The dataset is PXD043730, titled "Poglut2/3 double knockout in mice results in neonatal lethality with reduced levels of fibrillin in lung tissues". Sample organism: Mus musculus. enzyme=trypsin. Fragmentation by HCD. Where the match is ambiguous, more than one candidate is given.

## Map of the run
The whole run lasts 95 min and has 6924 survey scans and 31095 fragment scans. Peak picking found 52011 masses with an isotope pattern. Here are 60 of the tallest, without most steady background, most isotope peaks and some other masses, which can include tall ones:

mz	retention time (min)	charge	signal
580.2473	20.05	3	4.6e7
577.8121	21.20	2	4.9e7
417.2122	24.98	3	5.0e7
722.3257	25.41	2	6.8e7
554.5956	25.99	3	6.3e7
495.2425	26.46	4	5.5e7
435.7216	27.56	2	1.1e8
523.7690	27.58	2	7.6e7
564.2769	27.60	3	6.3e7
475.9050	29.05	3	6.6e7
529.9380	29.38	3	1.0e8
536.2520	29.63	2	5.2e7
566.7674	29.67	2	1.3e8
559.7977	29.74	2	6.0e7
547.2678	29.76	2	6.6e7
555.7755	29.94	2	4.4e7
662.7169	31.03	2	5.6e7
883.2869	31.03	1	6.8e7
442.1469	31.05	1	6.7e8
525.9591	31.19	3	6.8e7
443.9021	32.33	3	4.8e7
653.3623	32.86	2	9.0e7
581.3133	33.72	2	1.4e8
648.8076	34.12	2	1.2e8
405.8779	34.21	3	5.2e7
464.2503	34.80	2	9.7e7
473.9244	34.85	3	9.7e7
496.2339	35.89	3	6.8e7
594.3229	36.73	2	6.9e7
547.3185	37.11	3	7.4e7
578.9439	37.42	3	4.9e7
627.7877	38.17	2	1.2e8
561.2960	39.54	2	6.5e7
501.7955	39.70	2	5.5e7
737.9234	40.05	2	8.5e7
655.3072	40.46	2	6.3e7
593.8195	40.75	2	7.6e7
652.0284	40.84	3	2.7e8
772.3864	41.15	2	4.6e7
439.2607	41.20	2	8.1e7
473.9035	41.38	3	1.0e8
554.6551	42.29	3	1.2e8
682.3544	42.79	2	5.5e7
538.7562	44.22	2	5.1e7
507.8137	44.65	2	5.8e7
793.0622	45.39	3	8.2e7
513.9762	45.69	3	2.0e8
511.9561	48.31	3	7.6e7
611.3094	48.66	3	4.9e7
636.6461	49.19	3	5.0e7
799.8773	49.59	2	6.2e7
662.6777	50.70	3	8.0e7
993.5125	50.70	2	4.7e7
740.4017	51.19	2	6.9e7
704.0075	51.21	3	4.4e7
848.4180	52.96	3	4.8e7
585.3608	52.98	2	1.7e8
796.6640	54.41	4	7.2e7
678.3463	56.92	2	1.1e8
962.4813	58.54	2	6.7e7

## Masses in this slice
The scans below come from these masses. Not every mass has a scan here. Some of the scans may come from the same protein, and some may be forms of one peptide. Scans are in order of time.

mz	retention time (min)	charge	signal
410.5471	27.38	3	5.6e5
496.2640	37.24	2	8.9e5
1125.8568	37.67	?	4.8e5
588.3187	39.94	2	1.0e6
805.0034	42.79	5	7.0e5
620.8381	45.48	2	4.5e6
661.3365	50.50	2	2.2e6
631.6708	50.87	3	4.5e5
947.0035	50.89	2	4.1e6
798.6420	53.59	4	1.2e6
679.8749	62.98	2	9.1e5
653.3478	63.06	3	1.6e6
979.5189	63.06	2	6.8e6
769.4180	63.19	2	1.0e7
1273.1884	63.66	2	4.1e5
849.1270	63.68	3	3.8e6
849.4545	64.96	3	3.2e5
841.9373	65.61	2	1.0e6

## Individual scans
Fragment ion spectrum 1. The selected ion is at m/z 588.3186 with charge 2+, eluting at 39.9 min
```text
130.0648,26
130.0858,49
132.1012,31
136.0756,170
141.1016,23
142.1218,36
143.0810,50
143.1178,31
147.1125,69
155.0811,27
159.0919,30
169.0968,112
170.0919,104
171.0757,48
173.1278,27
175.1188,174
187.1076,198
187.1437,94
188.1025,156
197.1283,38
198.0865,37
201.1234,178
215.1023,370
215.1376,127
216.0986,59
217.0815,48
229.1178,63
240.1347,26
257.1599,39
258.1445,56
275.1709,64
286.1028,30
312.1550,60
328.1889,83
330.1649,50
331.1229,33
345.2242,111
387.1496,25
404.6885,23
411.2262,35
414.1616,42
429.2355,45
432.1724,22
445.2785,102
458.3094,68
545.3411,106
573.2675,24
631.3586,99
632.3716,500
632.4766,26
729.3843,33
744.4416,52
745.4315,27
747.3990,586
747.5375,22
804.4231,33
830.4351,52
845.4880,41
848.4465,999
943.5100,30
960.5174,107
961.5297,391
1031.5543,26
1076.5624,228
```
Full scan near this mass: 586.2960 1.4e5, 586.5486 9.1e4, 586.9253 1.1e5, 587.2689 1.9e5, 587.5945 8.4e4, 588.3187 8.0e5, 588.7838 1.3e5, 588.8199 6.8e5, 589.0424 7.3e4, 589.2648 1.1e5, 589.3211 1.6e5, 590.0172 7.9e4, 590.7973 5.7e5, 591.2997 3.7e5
Identified fragments: {"y1 +R": 175.1188, "y3 +GL": 345.2242, "y4 +I": 458.3094, "y5 +S": 545.3411, "y6 +S": 632.3716, "y7 +D": 747.3990, "y8 +T": 848.4465, "y9 +I": 961.5297, "y10 +D": 1076.5624, "b2 +VD": 215.1023, "b3 +I": 328.1889, "b4 +T": 429.2355, "y7-H2O": 729.3843, "y8-H2O": 830.4351, "b4-H2O": 411.2262, "a2": 187.1076, "int(SI-CO)": 173.1278, "int(IT-CO)": 187.1437, "int(IT-H2O)": 197.1283, "int(SI)": 201.1234, "int(IT)": 215.1376, "int(TD)": 217.0815, "int(DI)": 229.1178, "int(SIG-H2O)": 240.1347, "int(SIG)": 258.1445, "int(DIT-H2O)": 312.1550, "int(DIT)": 330.1649}
Best match: VDITDSSIGLR
Certainty: 99%

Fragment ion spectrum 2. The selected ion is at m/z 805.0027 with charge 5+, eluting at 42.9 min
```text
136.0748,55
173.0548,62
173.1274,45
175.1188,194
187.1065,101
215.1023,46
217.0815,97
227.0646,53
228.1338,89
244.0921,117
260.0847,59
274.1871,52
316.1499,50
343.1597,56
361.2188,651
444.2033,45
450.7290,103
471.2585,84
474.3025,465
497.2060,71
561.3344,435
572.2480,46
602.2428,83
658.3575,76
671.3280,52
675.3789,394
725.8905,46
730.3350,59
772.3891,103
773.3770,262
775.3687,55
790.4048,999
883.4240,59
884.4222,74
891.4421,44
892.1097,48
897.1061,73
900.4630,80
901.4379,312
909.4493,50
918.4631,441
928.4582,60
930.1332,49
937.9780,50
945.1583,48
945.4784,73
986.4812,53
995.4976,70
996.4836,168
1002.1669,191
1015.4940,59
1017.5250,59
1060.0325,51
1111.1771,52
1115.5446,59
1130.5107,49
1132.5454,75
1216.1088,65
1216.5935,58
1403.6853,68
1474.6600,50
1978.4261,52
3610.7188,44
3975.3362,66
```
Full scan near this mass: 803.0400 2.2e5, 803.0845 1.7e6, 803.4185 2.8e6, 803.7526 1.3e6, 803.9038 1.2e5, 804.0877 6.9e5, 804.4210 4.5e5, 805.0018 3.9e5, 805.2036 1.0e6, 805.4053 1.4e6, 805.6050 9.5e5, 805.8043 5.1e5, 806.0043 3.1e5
Identified fragments: {"y1 +R": 175.1188, "y2 +V": 274.1871, "y3 +S": 361.2188, "y4 +I": 474.3025, "y5 +S": 561.3344, "y6 +N": 675.3789, "y7 +D": 790.4048, "y8 +Q": 918.4631, "y9 +V": 1017.5250, "y10 +D": 1132.5454, "b2 +GD": 173.0548, "b3 +S": 260.0847, "b7": 602.2428, "b8 +K": 730.3350, "b14": 1403.6853, "b18²⁺": 937.9780, "b19²⁺ +D": 995.4976, "b25³⁺": 897.1061, "b26³⁺ +V": 930.1332, "b28³⁺ +TD": 1002.1669, "y6-NH3": 658.3575, "y7-H2O": 772.3891, "y7-NH3": 773.3770, "y8-H2O": 900.4630, "y8-NH3": 901.4379, "y8-H2O²⁺": 450.7290, "y10-NH3": 1115.5446, "y11-NH3": 1216.5935, "b19-H2O²⁺": 986.4812, "int(VS)": 187.1065, "int(DV)": 215.1023, "int(TD)": 217.0815, "int(IN)": 228.1338, "int(QD)": 244.0921, "int(VTD)": 316.1499, "int(DVQ)": 343.1597, "int(PASSK)": 471.2585, "int(PSQMQ)": 572.2480, "imm(Y)": 136.0748}
Best match: GDSPASSKPVSINYKTEIDKPSQMQVTDVQDNSISVR
Certainty: 99%

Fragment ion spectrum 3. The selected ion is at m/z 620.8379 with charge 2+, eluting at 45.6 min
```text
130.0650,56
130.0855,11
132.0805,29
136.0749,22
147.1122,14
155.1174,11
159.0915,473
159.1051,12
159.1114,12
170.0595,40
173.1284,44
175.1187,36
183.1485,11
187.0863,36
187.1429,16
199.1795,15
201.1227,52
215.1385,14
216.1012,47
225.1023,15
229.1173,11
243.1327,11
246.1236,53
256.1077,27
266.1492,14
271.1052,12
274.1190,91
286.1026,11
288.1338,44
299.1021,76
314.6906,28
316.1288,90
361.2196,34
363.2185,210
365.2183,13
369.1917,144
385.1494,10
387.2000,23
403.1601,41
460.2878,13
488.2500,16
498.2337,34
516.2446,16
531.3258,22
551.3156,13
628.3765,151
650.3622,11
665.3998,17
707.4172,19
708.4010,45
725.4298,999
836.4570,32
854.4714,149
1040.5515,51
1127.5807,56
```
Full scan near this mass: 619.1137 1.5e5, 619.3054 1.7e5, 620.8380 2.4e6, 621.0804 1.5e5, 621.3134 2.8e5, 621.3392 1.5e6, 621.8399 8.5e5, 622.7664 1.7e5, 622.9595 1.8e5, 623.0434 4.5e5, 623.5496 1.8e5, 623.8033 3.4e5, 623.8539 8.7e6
Identified fragments: {"y1 +R": 175.1187, "y3 +SV": 361.2196, "y4 +V": 460.2878, "y5 +A": 531.3258, "y6 +P": 628.3765, "y6²⁺": 314.6906, "y7 +P": 725.4298, "y7²⁺": 363.2185, "y8 +E": 854.4714, "y9 +W": 1040.5515, "y10 +S": 1127.5807, "b2 +IS": 201.1227, "b3 +W": 387.2000, "b4 +E": 516.2446, "y7-H2O": 707.4172, "y7-NH3": 708.4010, "y8-H2O": 836.4570, "b3-H2O": 369.1917, "b4-H2O": 498.2337, "a2": 173.1284, "a4": 488.2500, "int(SW-CO)": 246.1236, "int(SW-H2O)": 256.1077, "int(PPA)": 266.1492, "int(SW)": 274.1190, "int(WE-CO)": 288.1338, "int(WE)": 316.1288, "int(PPAV)": 365.2183, "int(SWE-H2O)": 385.1494, "int(SWE)": 403.1601, "int(PPAVSV)": 551.3156, "imm(W)": 159.0915}
Best match: ISWEPPAVSVR
Certainty: 99%

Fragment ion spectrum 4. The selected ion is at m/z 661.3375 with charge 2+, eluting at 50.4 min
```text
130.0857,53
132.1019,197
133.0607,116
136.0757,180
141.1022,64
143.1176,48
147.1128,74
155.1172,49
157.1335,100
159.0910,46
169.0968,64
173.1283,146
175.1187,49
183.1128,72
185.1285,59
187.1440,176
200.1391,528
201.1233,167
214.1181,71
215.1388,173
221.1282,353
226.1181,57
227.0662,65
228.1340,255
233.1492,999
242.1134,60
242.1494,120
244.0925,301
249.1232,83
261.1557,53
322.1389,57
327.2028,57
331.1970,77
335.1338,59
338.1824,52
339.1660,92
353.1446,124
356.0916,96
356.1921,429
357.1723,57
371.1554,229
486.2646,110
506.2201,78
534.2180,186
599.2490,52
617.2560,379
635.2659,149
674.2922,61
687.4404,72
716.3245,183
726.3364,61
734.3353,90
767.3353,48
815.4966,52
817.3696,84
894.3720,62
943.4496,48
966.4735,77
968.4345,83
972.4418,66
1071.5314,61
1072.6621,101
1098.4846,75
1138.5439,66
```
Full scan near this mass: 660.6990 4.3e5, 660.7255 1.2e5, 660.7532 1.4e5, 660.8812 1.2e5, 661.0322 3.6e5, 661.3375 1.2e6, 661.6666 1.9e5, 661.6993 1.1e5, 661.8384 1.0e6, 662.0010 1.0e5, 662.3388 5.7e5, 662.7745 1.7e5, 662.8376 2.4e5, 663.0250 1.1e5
Identified fragments: {"y1 +L": 132.1019, "y2 +T": 233.1492, "y9": 966.4735, "b2 +NL": 228.1340, "b3 +Q": 356.1921, "b7": 726.3364, "y2-H2O": 215.1388, "b3-H2O": 338.1824, "b3-NH3": 339.1660, "b9-H2O": 972.4418, "a2": 200.1391, "int(PGS)": 242.1134, "int(PGSE)": 371.1554, "int(PGSEY)": 534.2180, "int(PGSEYT)": 635.2659, "imm(Y)": 136.0757}
Best match: NLQPGSEYTVTL
Certainty: 80%
Also possible: another sequence or form (20%)

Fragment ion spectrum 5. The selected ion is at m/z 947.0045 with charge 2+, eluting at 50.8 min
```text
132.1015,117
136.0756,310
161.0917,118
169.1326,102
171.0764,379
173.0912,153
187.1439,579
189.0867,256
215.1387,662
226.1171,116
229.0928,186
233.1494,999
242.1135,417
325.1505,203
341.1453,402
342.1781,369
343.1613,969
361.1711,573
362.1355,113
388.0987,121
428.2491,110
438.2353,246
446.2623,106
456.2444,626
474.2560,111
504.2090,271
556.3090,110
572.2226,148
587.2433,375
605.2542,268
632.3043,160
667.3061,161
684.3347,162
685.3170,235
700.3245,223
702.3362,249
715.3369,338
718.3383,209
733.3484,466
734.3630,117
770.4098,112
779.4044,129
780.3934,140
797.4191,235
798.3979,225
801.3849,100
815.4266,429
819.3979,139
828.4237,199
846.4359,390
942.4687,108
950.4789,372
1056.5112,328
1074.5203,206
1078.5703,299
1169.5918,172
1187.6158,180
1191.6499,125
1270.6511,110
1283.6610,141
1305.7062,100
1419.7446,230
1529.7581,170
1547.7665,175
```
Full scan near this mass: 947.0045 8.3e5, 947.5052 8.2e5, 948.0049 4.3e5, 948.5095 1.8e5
Identified fragments: {"y1 +L": 132.1015, "y2 +T": 233.1494, "y9": 950.4789, "y10 +K": 1078.5703, "y11 +I": 1191.6499, "y12 +N": 1305.7062, "y13 +N": 1419.7446, "b2 +ST": 189.0867, "b4 +AT": 361.1711, "b5 +I": 474.2560, "b7 +NN": 702.3362, "b8 +I": 815.4266, "b13": 1283.6610, "b15 +YT": 1547.7665, "y2-H2O": 215.1387, "b2-H2O": 171.0764, "b3-H2O": 242.1135, "b4-H2O": 343.1613, "b5-H2O": 456.2444, "b7-H2O": 684.3347, "b7-NH3": 685.3170, "b8-H2O": 797.4191, "b8-NH3": 798.3979, "b15-H2O": 1529.7581, "a2": 161.0917, "a5": 446.2623, "int(TA)": 173.0912, "int(PGA)": 226.1171, "int(NN)": 229.0928, "int(PGAD)": 341.1453, "int(INN)": 342.1781, "int(PGADY)": 504.2090, "int(PGADYT)": 605.2542, "imm(Y)": 136.0756}
Best match: STATINNIKPGADYTITL
Certainty: 99%

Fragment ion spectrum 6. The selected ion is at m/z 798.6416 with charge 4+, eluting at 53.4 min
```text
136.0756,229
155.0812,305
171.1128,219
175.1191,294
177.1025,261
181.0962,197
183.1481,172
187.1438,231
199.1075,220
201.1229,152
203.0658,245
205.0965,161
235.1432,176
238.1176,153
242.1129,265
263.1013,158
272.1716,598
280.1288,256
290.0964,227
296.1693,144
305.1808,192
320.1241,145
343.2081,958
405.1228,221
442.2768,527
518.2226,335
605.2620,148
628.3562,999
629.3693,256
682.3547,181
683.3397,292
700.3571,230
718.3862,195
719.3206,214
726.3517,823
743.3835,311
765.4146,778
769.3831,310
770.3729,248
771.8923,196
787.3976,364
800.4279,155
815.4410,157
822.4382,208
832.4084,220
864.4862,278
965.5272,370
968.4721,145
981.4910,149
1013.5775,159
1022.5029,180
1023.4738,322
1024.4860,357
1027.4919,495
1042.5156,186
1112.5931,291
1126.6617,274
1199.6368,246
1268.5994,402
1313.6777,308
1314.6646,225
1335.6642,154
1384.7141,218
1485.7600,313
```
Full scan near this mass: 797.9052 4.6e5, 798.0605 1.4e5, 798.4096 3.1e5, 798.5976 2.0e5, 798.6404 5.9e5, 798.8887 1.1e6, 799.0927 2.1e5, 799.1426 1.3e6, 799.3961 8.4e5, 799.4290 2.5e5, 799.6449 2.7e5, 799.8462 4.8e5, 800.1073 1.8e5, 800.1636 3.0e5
Identified fragments: {"y1 +R": 175.1191, "y2 +P": 272.1716, "y3 +A": 343.2081, "y4 +V": 442.2768, "y5 +W": 628.3562, "y6 +H": 765.4146, "y7 +V": 864.4862, "y8 +T": 965.5272, "y9 +F": 1112.5931, "y10 +S": 1199.6368, "y11 +N": 1313.6777, "y12 +A": 1384.7141, "y13 +T": 1485.7600, "y13²⁺": 743.3835, "b6": 700.3571, "b7 +S": 787.3976, "b10 +PTG": 1042.5156, "b2-H2O": 296.1693, "b6-H2O": 682.3547, "b6-NH3": 683.3397, "b7-H2O": 769.3831, "b7-NH3": 770.3729, "b9-NH3": 968.4721, "int(GL)": 171.1128, "int(GF-CO)": 177.1025, "int(PT-H2O)": 181.0962, "int(PT)": 199.1075, "int(TV)": 201.1229, "int(DS)": 203.0658, "int(GF)": 205.0965, "int(FD)": 263.1013, "int(DSS)": 290.0964, "int(GFD)": 320.1241, "int(DSSD)": 405.1228, "int(PTGFD)": 518.2226}
Best match: [Carbamidomethyl]-QKTGLDSPTGFDSSDITANSFTVHWVAPR
Certainty: 65%
Also possible: QK[Carbamidomethyl]TGLDSPTGFDSSDITANSFTVHWVAPR (5%); another sequence or form (30%)

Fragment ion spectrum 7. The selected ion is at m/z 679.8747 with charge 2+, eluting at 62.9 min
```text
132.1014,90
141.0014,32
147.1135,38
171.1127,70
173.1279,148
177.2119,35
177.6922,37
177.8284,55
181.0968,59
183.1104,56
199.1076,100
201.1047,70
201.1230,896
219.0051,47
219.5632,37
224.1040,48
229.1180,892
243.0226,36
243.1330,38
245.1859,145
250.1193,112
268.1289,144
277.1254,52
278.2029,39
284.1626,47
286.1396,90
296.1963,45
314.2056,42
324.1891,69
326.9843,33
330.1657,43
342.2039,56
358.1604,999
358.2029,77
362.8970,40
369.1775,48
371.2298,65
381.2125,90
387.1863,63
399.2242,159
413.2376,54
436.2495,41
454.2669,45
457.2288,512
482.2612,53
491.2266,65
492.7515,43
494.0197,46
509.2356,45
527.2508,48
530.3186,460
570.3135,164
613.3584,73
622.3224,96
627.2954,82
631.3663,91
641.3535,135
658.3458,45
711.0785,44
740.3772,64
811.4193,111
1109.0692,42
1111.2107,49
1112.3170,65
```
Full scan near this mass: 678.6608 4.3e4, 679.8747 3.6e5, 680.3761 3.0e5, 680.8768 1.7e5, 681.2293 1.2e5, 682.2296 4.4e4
Identified fragments: {"y1 +L": 132.1014, "y2 +L": 245.1859, "y5 +PTS": 530.3186, "y6 +T": 631.3663, "b2 +DL": 229.1180, "b3 +E": 358.1604, "b4 +V": 457.2288, "b5 +I": 570.3135, "b6 +A": 641.3535, "y3-H2O": 314.2056, "y6-H2O": 613.3584, "b8-H2O": 811.4193, "a2": 201.1230, "a3": 330.1657, "int(TP-CO)": 171.1127, "int(TP-H2O)": 181.0968, "int(TP)": 199.1076, "int(LE)": 243.1330, "int(STP-H2O)": 268.1289, "int(STP)": 286.1396, "int(LEV-H2O)": 324.1891, "int(LEV)": 342.2039, "int(VIAS)": 371.2298, "int(STPT)": 387.1863, "int(PTSL)": 399.2242, "int(EVIA)": 413.2376}
Best match: DLEVIASTPTSLL
Certainty: 99%

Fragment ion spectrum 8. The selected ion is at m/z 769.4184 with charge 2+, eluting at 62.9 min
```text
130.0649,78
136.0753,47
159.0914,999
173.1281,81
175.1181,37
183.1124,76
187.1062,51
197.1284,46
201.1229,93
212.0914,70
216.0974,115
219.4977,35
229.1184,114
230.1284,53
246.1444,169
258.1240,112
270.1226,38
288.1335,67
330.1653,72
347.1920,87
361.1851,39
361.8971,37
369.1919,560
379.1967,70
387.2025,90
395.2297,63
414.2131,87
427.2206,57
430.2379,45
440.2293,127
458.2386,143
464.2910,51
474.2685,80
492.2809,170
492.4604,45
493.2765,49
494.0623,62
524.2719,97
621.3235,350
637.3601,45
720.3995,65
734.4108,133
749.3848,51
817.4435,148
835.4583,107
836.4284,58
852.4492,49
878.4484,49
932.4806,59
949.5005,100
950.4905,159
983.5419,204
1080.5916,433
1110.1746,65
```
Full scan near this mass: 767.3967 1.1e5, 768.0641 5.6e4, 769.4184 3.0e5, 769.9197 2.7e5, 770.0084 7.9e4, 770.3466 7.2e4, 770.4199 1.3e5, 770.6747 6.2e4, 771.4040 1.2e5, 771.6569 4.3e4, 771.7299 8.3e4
Identified fragments: {"y2 +NL": 246.1444, "y3 +T": 347.1920, "y9": 983.5419, "y10 +P": 1080.5916, "b2 +VT": 201.1229, "b3 +W": 387.2025, "b4 +A": 458.2386, "b8": 836.4284, "y2-NH3": 229.1184, "y3-NH3": 330.1653, "b2-H2O": 183.1124, "b3-H2O": 369.1919, "b4-H2O": 440.2293, "a2": 173.1281, "int(TN)": 216.0974, "int(WA-CO)": 230.1284, "int(WA)": 258.1240, "int(TW-H2O)": 270.1226, "int(TW)": 288.1335, "int(PPPS)": 379.1967, "int(PPSI)": 395.2297, "int(PSIE)": 427.2206, "int(PPPSI)": 492.2809, "int(PPSIE)": 524.2719, "int(PPPSIE)": 621.3235, "imm(W)": 159.0914}
Best match: VTWAPPPSIELTNL
Certainty: 99%

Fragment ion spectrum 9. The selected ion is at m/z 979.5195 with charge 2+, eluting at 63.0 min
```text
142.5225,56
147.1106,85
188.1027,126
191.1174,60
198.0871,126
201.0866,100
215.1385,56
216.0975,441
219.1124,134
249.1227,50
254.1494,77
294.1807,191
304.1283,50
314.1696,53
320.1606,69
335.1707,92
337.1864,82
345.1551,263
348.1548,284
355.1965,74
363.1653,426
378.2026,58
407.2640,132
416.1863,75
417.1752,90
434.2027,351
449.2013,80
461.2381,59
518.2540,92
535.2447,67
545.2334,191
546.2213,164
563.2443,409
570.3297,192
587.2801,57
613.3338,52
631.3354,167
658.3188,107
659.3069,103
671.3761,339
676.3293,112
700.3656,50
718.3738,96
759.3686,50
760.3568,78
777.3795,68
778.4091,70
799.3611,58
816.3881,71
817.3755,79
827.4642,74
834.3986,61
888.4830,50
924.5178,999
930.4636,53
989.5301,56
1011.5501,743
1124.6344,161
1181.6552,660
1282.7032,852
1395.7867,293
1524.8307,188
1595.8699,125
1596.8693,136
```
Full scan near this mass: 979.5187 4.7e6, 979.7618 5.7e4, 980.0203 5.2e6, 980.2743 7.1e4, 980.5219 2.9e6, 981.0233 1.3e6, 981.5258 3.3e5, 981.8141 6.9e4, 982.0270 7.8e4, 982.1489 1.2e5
Identified fragments: {"y1 +K": 147.1106, "y2 +F": 294.1807, "y3 +L": 407.2640, "y4 +Y": 570.3297, "y5 +T": 671.3761, "y7 +GV": 827.4642, "y8 +P": 924.5178, "y9 +S": 1011.5501, "y10 +L": 1124.6344, "y11 +G": 1181.6552, "y12 +T": 1282.7032, "y13 +I": 1395.7867, "y14 +E": 1524.8307, "y15 +A": 1595.8699, "b2 +NT": 216.0975, "b3 +F": 363.1653, "b4 +A": 434.2027, "b5 +E": 563.2443, "b6 +I": 676.3293, "b7 +T": 777.3795, "b8 +G": 834.3986, "b2-H2O": 198.0871, "b3-H2O": 345.1551, "b4-NH3": 417.1752, "b5-H2O": 545.2334, "b5-NH3": 546.2213, "b6-H2O": 658.3188, "b6-NH3": 659.3069, "b7-H2O": 759.3686, "b7-NH3": 760.3568, "b8-H2O": 816.3881, "b8-NH3": 817.3755, "b9-NH3": 930.4636, "a2": 188.1027, "a3": 335.1707, "int(FA-CO)": 191.1174, "int(AE)": 201.0866, "int(IT)": 215.1385, "int(FA)": 219.1124, "int(TF)": 249.1227, "int(PGV)": 254.1494, "int(AEI)": 314.1696, "int(TFA)": 320.1606, "int(FAE)": 348.1548, "int(GLSP)": 355.1965, "int(TYL)": 378.2026, "int(TFAE)": 449.2013, "int(FAEI)": 461.2381, "y15 M+1": 1596.8693}
Best match: NTFAEITGLSPGVTYLFK
Certainty: 99%

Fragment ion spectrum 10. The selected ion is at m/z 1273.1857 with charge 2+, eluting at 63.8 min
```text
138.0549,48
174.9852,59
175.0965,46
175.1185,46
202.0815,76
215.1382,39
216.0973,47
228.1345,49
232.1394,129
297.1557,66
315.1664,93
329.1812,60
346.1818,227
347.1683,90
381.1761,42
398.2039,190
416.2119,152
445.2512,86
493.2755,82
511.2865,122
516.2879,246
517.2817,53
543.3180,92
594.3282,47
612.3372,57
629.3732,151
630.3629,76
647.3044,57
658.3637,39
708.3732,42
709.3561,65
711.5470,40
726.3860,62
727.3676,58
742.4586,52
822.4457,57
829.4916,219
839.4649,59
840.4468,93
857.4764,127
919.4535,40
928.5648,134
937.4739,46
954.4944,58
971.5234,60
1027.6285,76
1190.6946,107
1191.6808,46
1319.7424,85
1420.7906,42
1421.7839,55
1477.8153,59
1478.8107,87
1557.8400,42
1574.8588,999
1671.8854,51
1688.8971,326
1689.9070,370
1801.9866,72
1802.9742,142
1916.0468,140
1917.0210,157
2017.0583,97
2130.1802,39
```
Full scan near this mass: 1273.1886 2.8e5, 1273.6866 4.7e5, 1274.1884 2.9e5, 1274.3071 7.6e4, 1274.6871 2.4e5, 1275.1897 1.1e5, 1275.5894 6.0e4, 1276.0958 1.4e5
Identified fragments: {"y1 +R": 175.1185, "y2 +G": 232.1394, "y3 +N": 346.1818, "y4 +V": 445.2512, "y5 +A": 516.2879, "y6 +I": 629.3732, "y7 +I": 742.4586, "y8 +S": 829.4916, "y9 +V": 928.5648, "y10 +V": 1027.6285, "y11 +Y": 1190.6946, "y12 +E": 1319.7424, "y13 +T": 1420.7906, "y14 +G": 1477.8153, "y15 +P": 1574.8588, "y16 +N": 1688.8971, "y17 +L": 1801.9866, "y18 +N": 1916.0468, "y19 +T": 2017.0583, "y20 +L": 2130.1802, "b2 +NS": 202.0815, "b3 +I": 315.1664, "b4 +T": 416.2119, "b8": 857.4764, "b9 +N": 971.5234, "b18": 1917.0210, "y15-NH3": 1557.8400, "y16-NH3": 1671.8854, "b3-H2O": 297.1557, "b4-H2O": 398.2039, "b5-H2O": 511.2865, "b6-H2O": 612.3372, "b7-H2O": 726.3860, "b7-NH3": 727.3676, "b8-H2O": 839.4649, "b8-NH3": 840.4468, "b9-NH3": 954.4944, "int(IT)": 215.1382, "int(TN)": 216.0973, "int(NL)": 228.1345, "int(LTN)": 329.1812, "int(PGTEYV)": 647.3044, "y13 M+1": 1421.7839, "y14 M+1": 1478.8107, "y16 M+1": 1689.9070}
Best match: NSITLTNLNPGTEYVVSIIAVNGR
Certainty: 99%

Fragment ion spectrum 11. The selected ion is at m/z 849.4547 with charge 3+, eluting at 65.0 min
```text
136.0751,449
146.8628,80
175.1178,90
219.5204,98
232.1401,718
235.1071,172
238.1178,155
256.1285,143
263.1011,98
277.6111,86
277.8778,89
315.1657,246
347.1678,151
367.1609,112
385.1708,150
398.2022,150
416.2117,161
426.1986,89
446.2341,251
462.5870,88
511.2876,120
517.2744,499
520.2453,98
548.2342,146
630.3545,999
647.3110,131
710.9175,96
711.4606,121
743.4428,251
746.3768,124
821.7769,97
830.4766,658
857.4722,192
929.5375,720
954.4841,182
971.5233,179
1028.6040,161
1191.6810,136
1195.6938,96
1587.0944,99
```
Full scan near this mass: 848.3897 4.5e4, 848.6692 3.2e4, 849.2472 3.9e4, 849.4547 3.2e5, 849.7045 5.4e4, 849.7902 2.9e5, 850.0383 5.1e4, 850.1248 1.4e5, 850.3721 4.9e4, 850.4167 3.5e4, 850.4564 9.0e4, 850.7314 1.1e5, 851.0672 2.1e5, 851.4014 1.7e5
Compared with scan 10, this peptide measures about 0.99 Da heavier. The peaks in common include that scan's b3, b4, b8, b9, y1 and y2. Shifted by that mass: that scan's y3 to 347.1678, y4 to 446.2341, y5 to 517.2744, y7 to 743.4428, y8 to 830.4766.
Identified fragments: {"y1 +R": 175.1178, "y2 +G": 232.1401, "y3 +N[Deamidated]": 347.1678, "y4 +V": 446.2341, "y5 +A": 517.2744, "y7 +II": 743.4428, "y8 +S": 830.4766, "y9 +V": 929.5375, "y10 +V": 1028.6040, "y11 +Y": 1191.6810, "b3 +NSI": 315.1657, "b4 +T": 416.2117, "b6 +LT": 630.3545, "b8 +NL": 857.4722, "b9 +N": 971.5233, "b4-H2O": 398.2022, "b5-H2O": 511.2876, "b9-NH3": 954.4841, "int(PGT-H2O)": 238.1178, "int(PGT)": 256.1285, "int(PGTE)": 385.1708, "int(PGTEY)": 548.2342, "imm(Y)": 136.0751}
Best match: NSITLTNLNPGTEYVVSIIAVN[Deamidated]GR
Certainty: 99%

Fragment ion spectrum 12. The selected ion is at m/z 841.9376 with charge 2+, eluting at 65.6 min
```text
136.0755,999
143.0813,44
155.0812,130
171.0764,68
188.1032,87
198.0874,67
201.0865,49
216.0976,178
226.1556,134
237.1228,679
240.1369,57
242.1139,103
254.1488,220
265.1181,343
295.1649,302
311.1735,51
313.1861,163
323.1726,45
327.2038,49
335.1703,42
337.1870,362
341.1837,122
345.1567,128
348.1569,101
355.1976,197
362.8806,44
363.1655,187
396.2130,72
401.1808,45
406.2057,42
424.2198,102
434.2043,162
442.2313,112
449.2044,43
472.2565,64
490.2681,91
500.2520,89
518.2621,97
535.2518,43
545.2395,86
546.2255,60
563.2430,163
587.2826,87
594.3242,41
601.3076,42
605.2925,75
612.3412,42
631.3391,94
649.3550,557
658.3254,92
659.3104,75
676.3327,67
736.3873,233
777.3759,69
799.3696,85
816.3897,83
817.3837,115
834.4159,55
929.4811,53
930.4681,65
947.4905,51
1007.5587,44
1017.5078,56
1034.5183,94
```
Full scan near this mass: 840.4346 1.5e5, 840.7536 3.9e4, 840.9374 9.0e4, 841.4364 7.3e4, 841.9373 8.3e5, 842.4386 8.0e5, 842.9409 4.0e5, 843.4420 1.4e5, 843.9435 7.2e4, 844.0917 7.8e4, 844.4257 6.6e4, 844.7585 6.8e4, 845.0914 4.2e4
Compared with scan 9, the neutral mass is about 275.16 Da lighter. Shared peaks include scan 9's b2, b3, b4, b5, b6 and b7. Moved by the same mass: scan 9's y4 to 295.1649 (y2 here), y5 to 396.2130 (y3 here), y8 to 649.3550 (y6 here), y9 to 736.3873 (y7 here).
Identified fragments: {"y2 +YL": 295.1649, "y3 +T": 396.2130, "y6 +PGV": 649.3550, "y7 +S": 736.3873, "b2 +NT": 216.0976, "b3 +F": 363.1655, "b4 +A": 434.2043, "b5 +E": 563.2430, "b6 +I": 676.3327, "b7 +T": 777.3759, "b9 +GL": 947.4905, "b10 +S": 1034.5183, "y6-H2O": 631.3391, "b2-H2O": 198.0874, "b3-H2O": 345.1567, "b5-H2O": 545.2395, "b5-NH3": 546.2255, "b6-H2O": 658.3254, "b6-NH3": 659.3104, "b8-H2O": 816.3897, "b8-NH3": 817.3837, "b9-H2O": 929.4811, "b9-NH3": 930.4681, "a2": 188.1032, "a3": 335.1703, "a4": 406.2057, "a5": 535.2518, "int(PG)": 155.0812, "int(AE)": 201.0865, "int(TY-CO)": 237.1228, "int(SPG)": 242.1139, "int(PGV)": 254.1488, "int(TY)": 265.1181, "int(SPGV)": 341.1837, "int(FAE)": 348.1569, "int(GLSP)": 355.1976, "int(TFAE)": 449.2044, "int(PGVTY)": 518.2621, "imm(Y)": 136.0755}
Best match: NTFAEITGLSPGVTYL
Certainty: 99%

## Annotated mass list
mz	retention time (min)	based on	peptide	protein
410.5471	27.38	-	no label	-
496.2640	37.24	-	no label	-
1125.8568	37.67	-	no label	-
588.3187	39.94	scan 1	VDITDSSIGLR	Fn1
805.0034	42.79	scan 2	GDSPASSKPVSINYKTEIDKPSQMQVTDVQDNSISVR	Fn1
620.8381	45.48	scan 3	ISWEPPAVSVR	Fn1
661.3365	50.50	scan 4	NLQPGSEYTVTL (uncertain)	Fn1, if the peptide is right
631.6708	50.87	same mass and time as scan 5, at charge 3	STATINNIKPGADYTITL	Fn1
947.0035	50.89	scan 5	STATINNIKPGADYTITL	Fn1
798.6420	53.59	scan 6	[Carbamidomethyl]-QKTGLDSPTGFDSSDITANSFTVHWVAPR (uncertain)	Fn1, if the peptide is right
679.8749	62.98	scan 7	DLEVIASTPTSLL	Fn1
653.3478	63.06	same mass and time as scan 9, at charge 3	NTFAEITGLSPGVTYLFK	Fn1
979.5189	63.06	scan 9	NTFAEITGLSPGVTYLFK	Fn1
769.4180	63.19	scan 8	VTWAPPPSIELTNL	Fn1
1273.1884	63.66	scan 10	NSITLTNLNPGTEYVVSIIAVNGR	Fn1
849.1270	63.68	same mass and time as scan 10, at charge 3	NSITLTNLNPGTEYVVSIIAVNGR	Fn1
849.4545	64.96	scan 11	NSITLTNLNPGTEYVVSIIAVN[Deamidated]GR	Fn1
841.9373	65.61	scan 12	NTFAEITGLSPGVTYL	Fn1

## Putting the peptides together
- Scans 1, 2, 3, 5, 7, 8, 9, 10, 11 and 12: 9 peptides of Fibronectin (Fn1, P11276). These scans cover residues 958-975, 1275-1285, 1375-1388, 1501-1524, 1543-1566, 1591-1608 and 1615-1651 of its 2477 residues. Scans 4 and 6 may belong here too.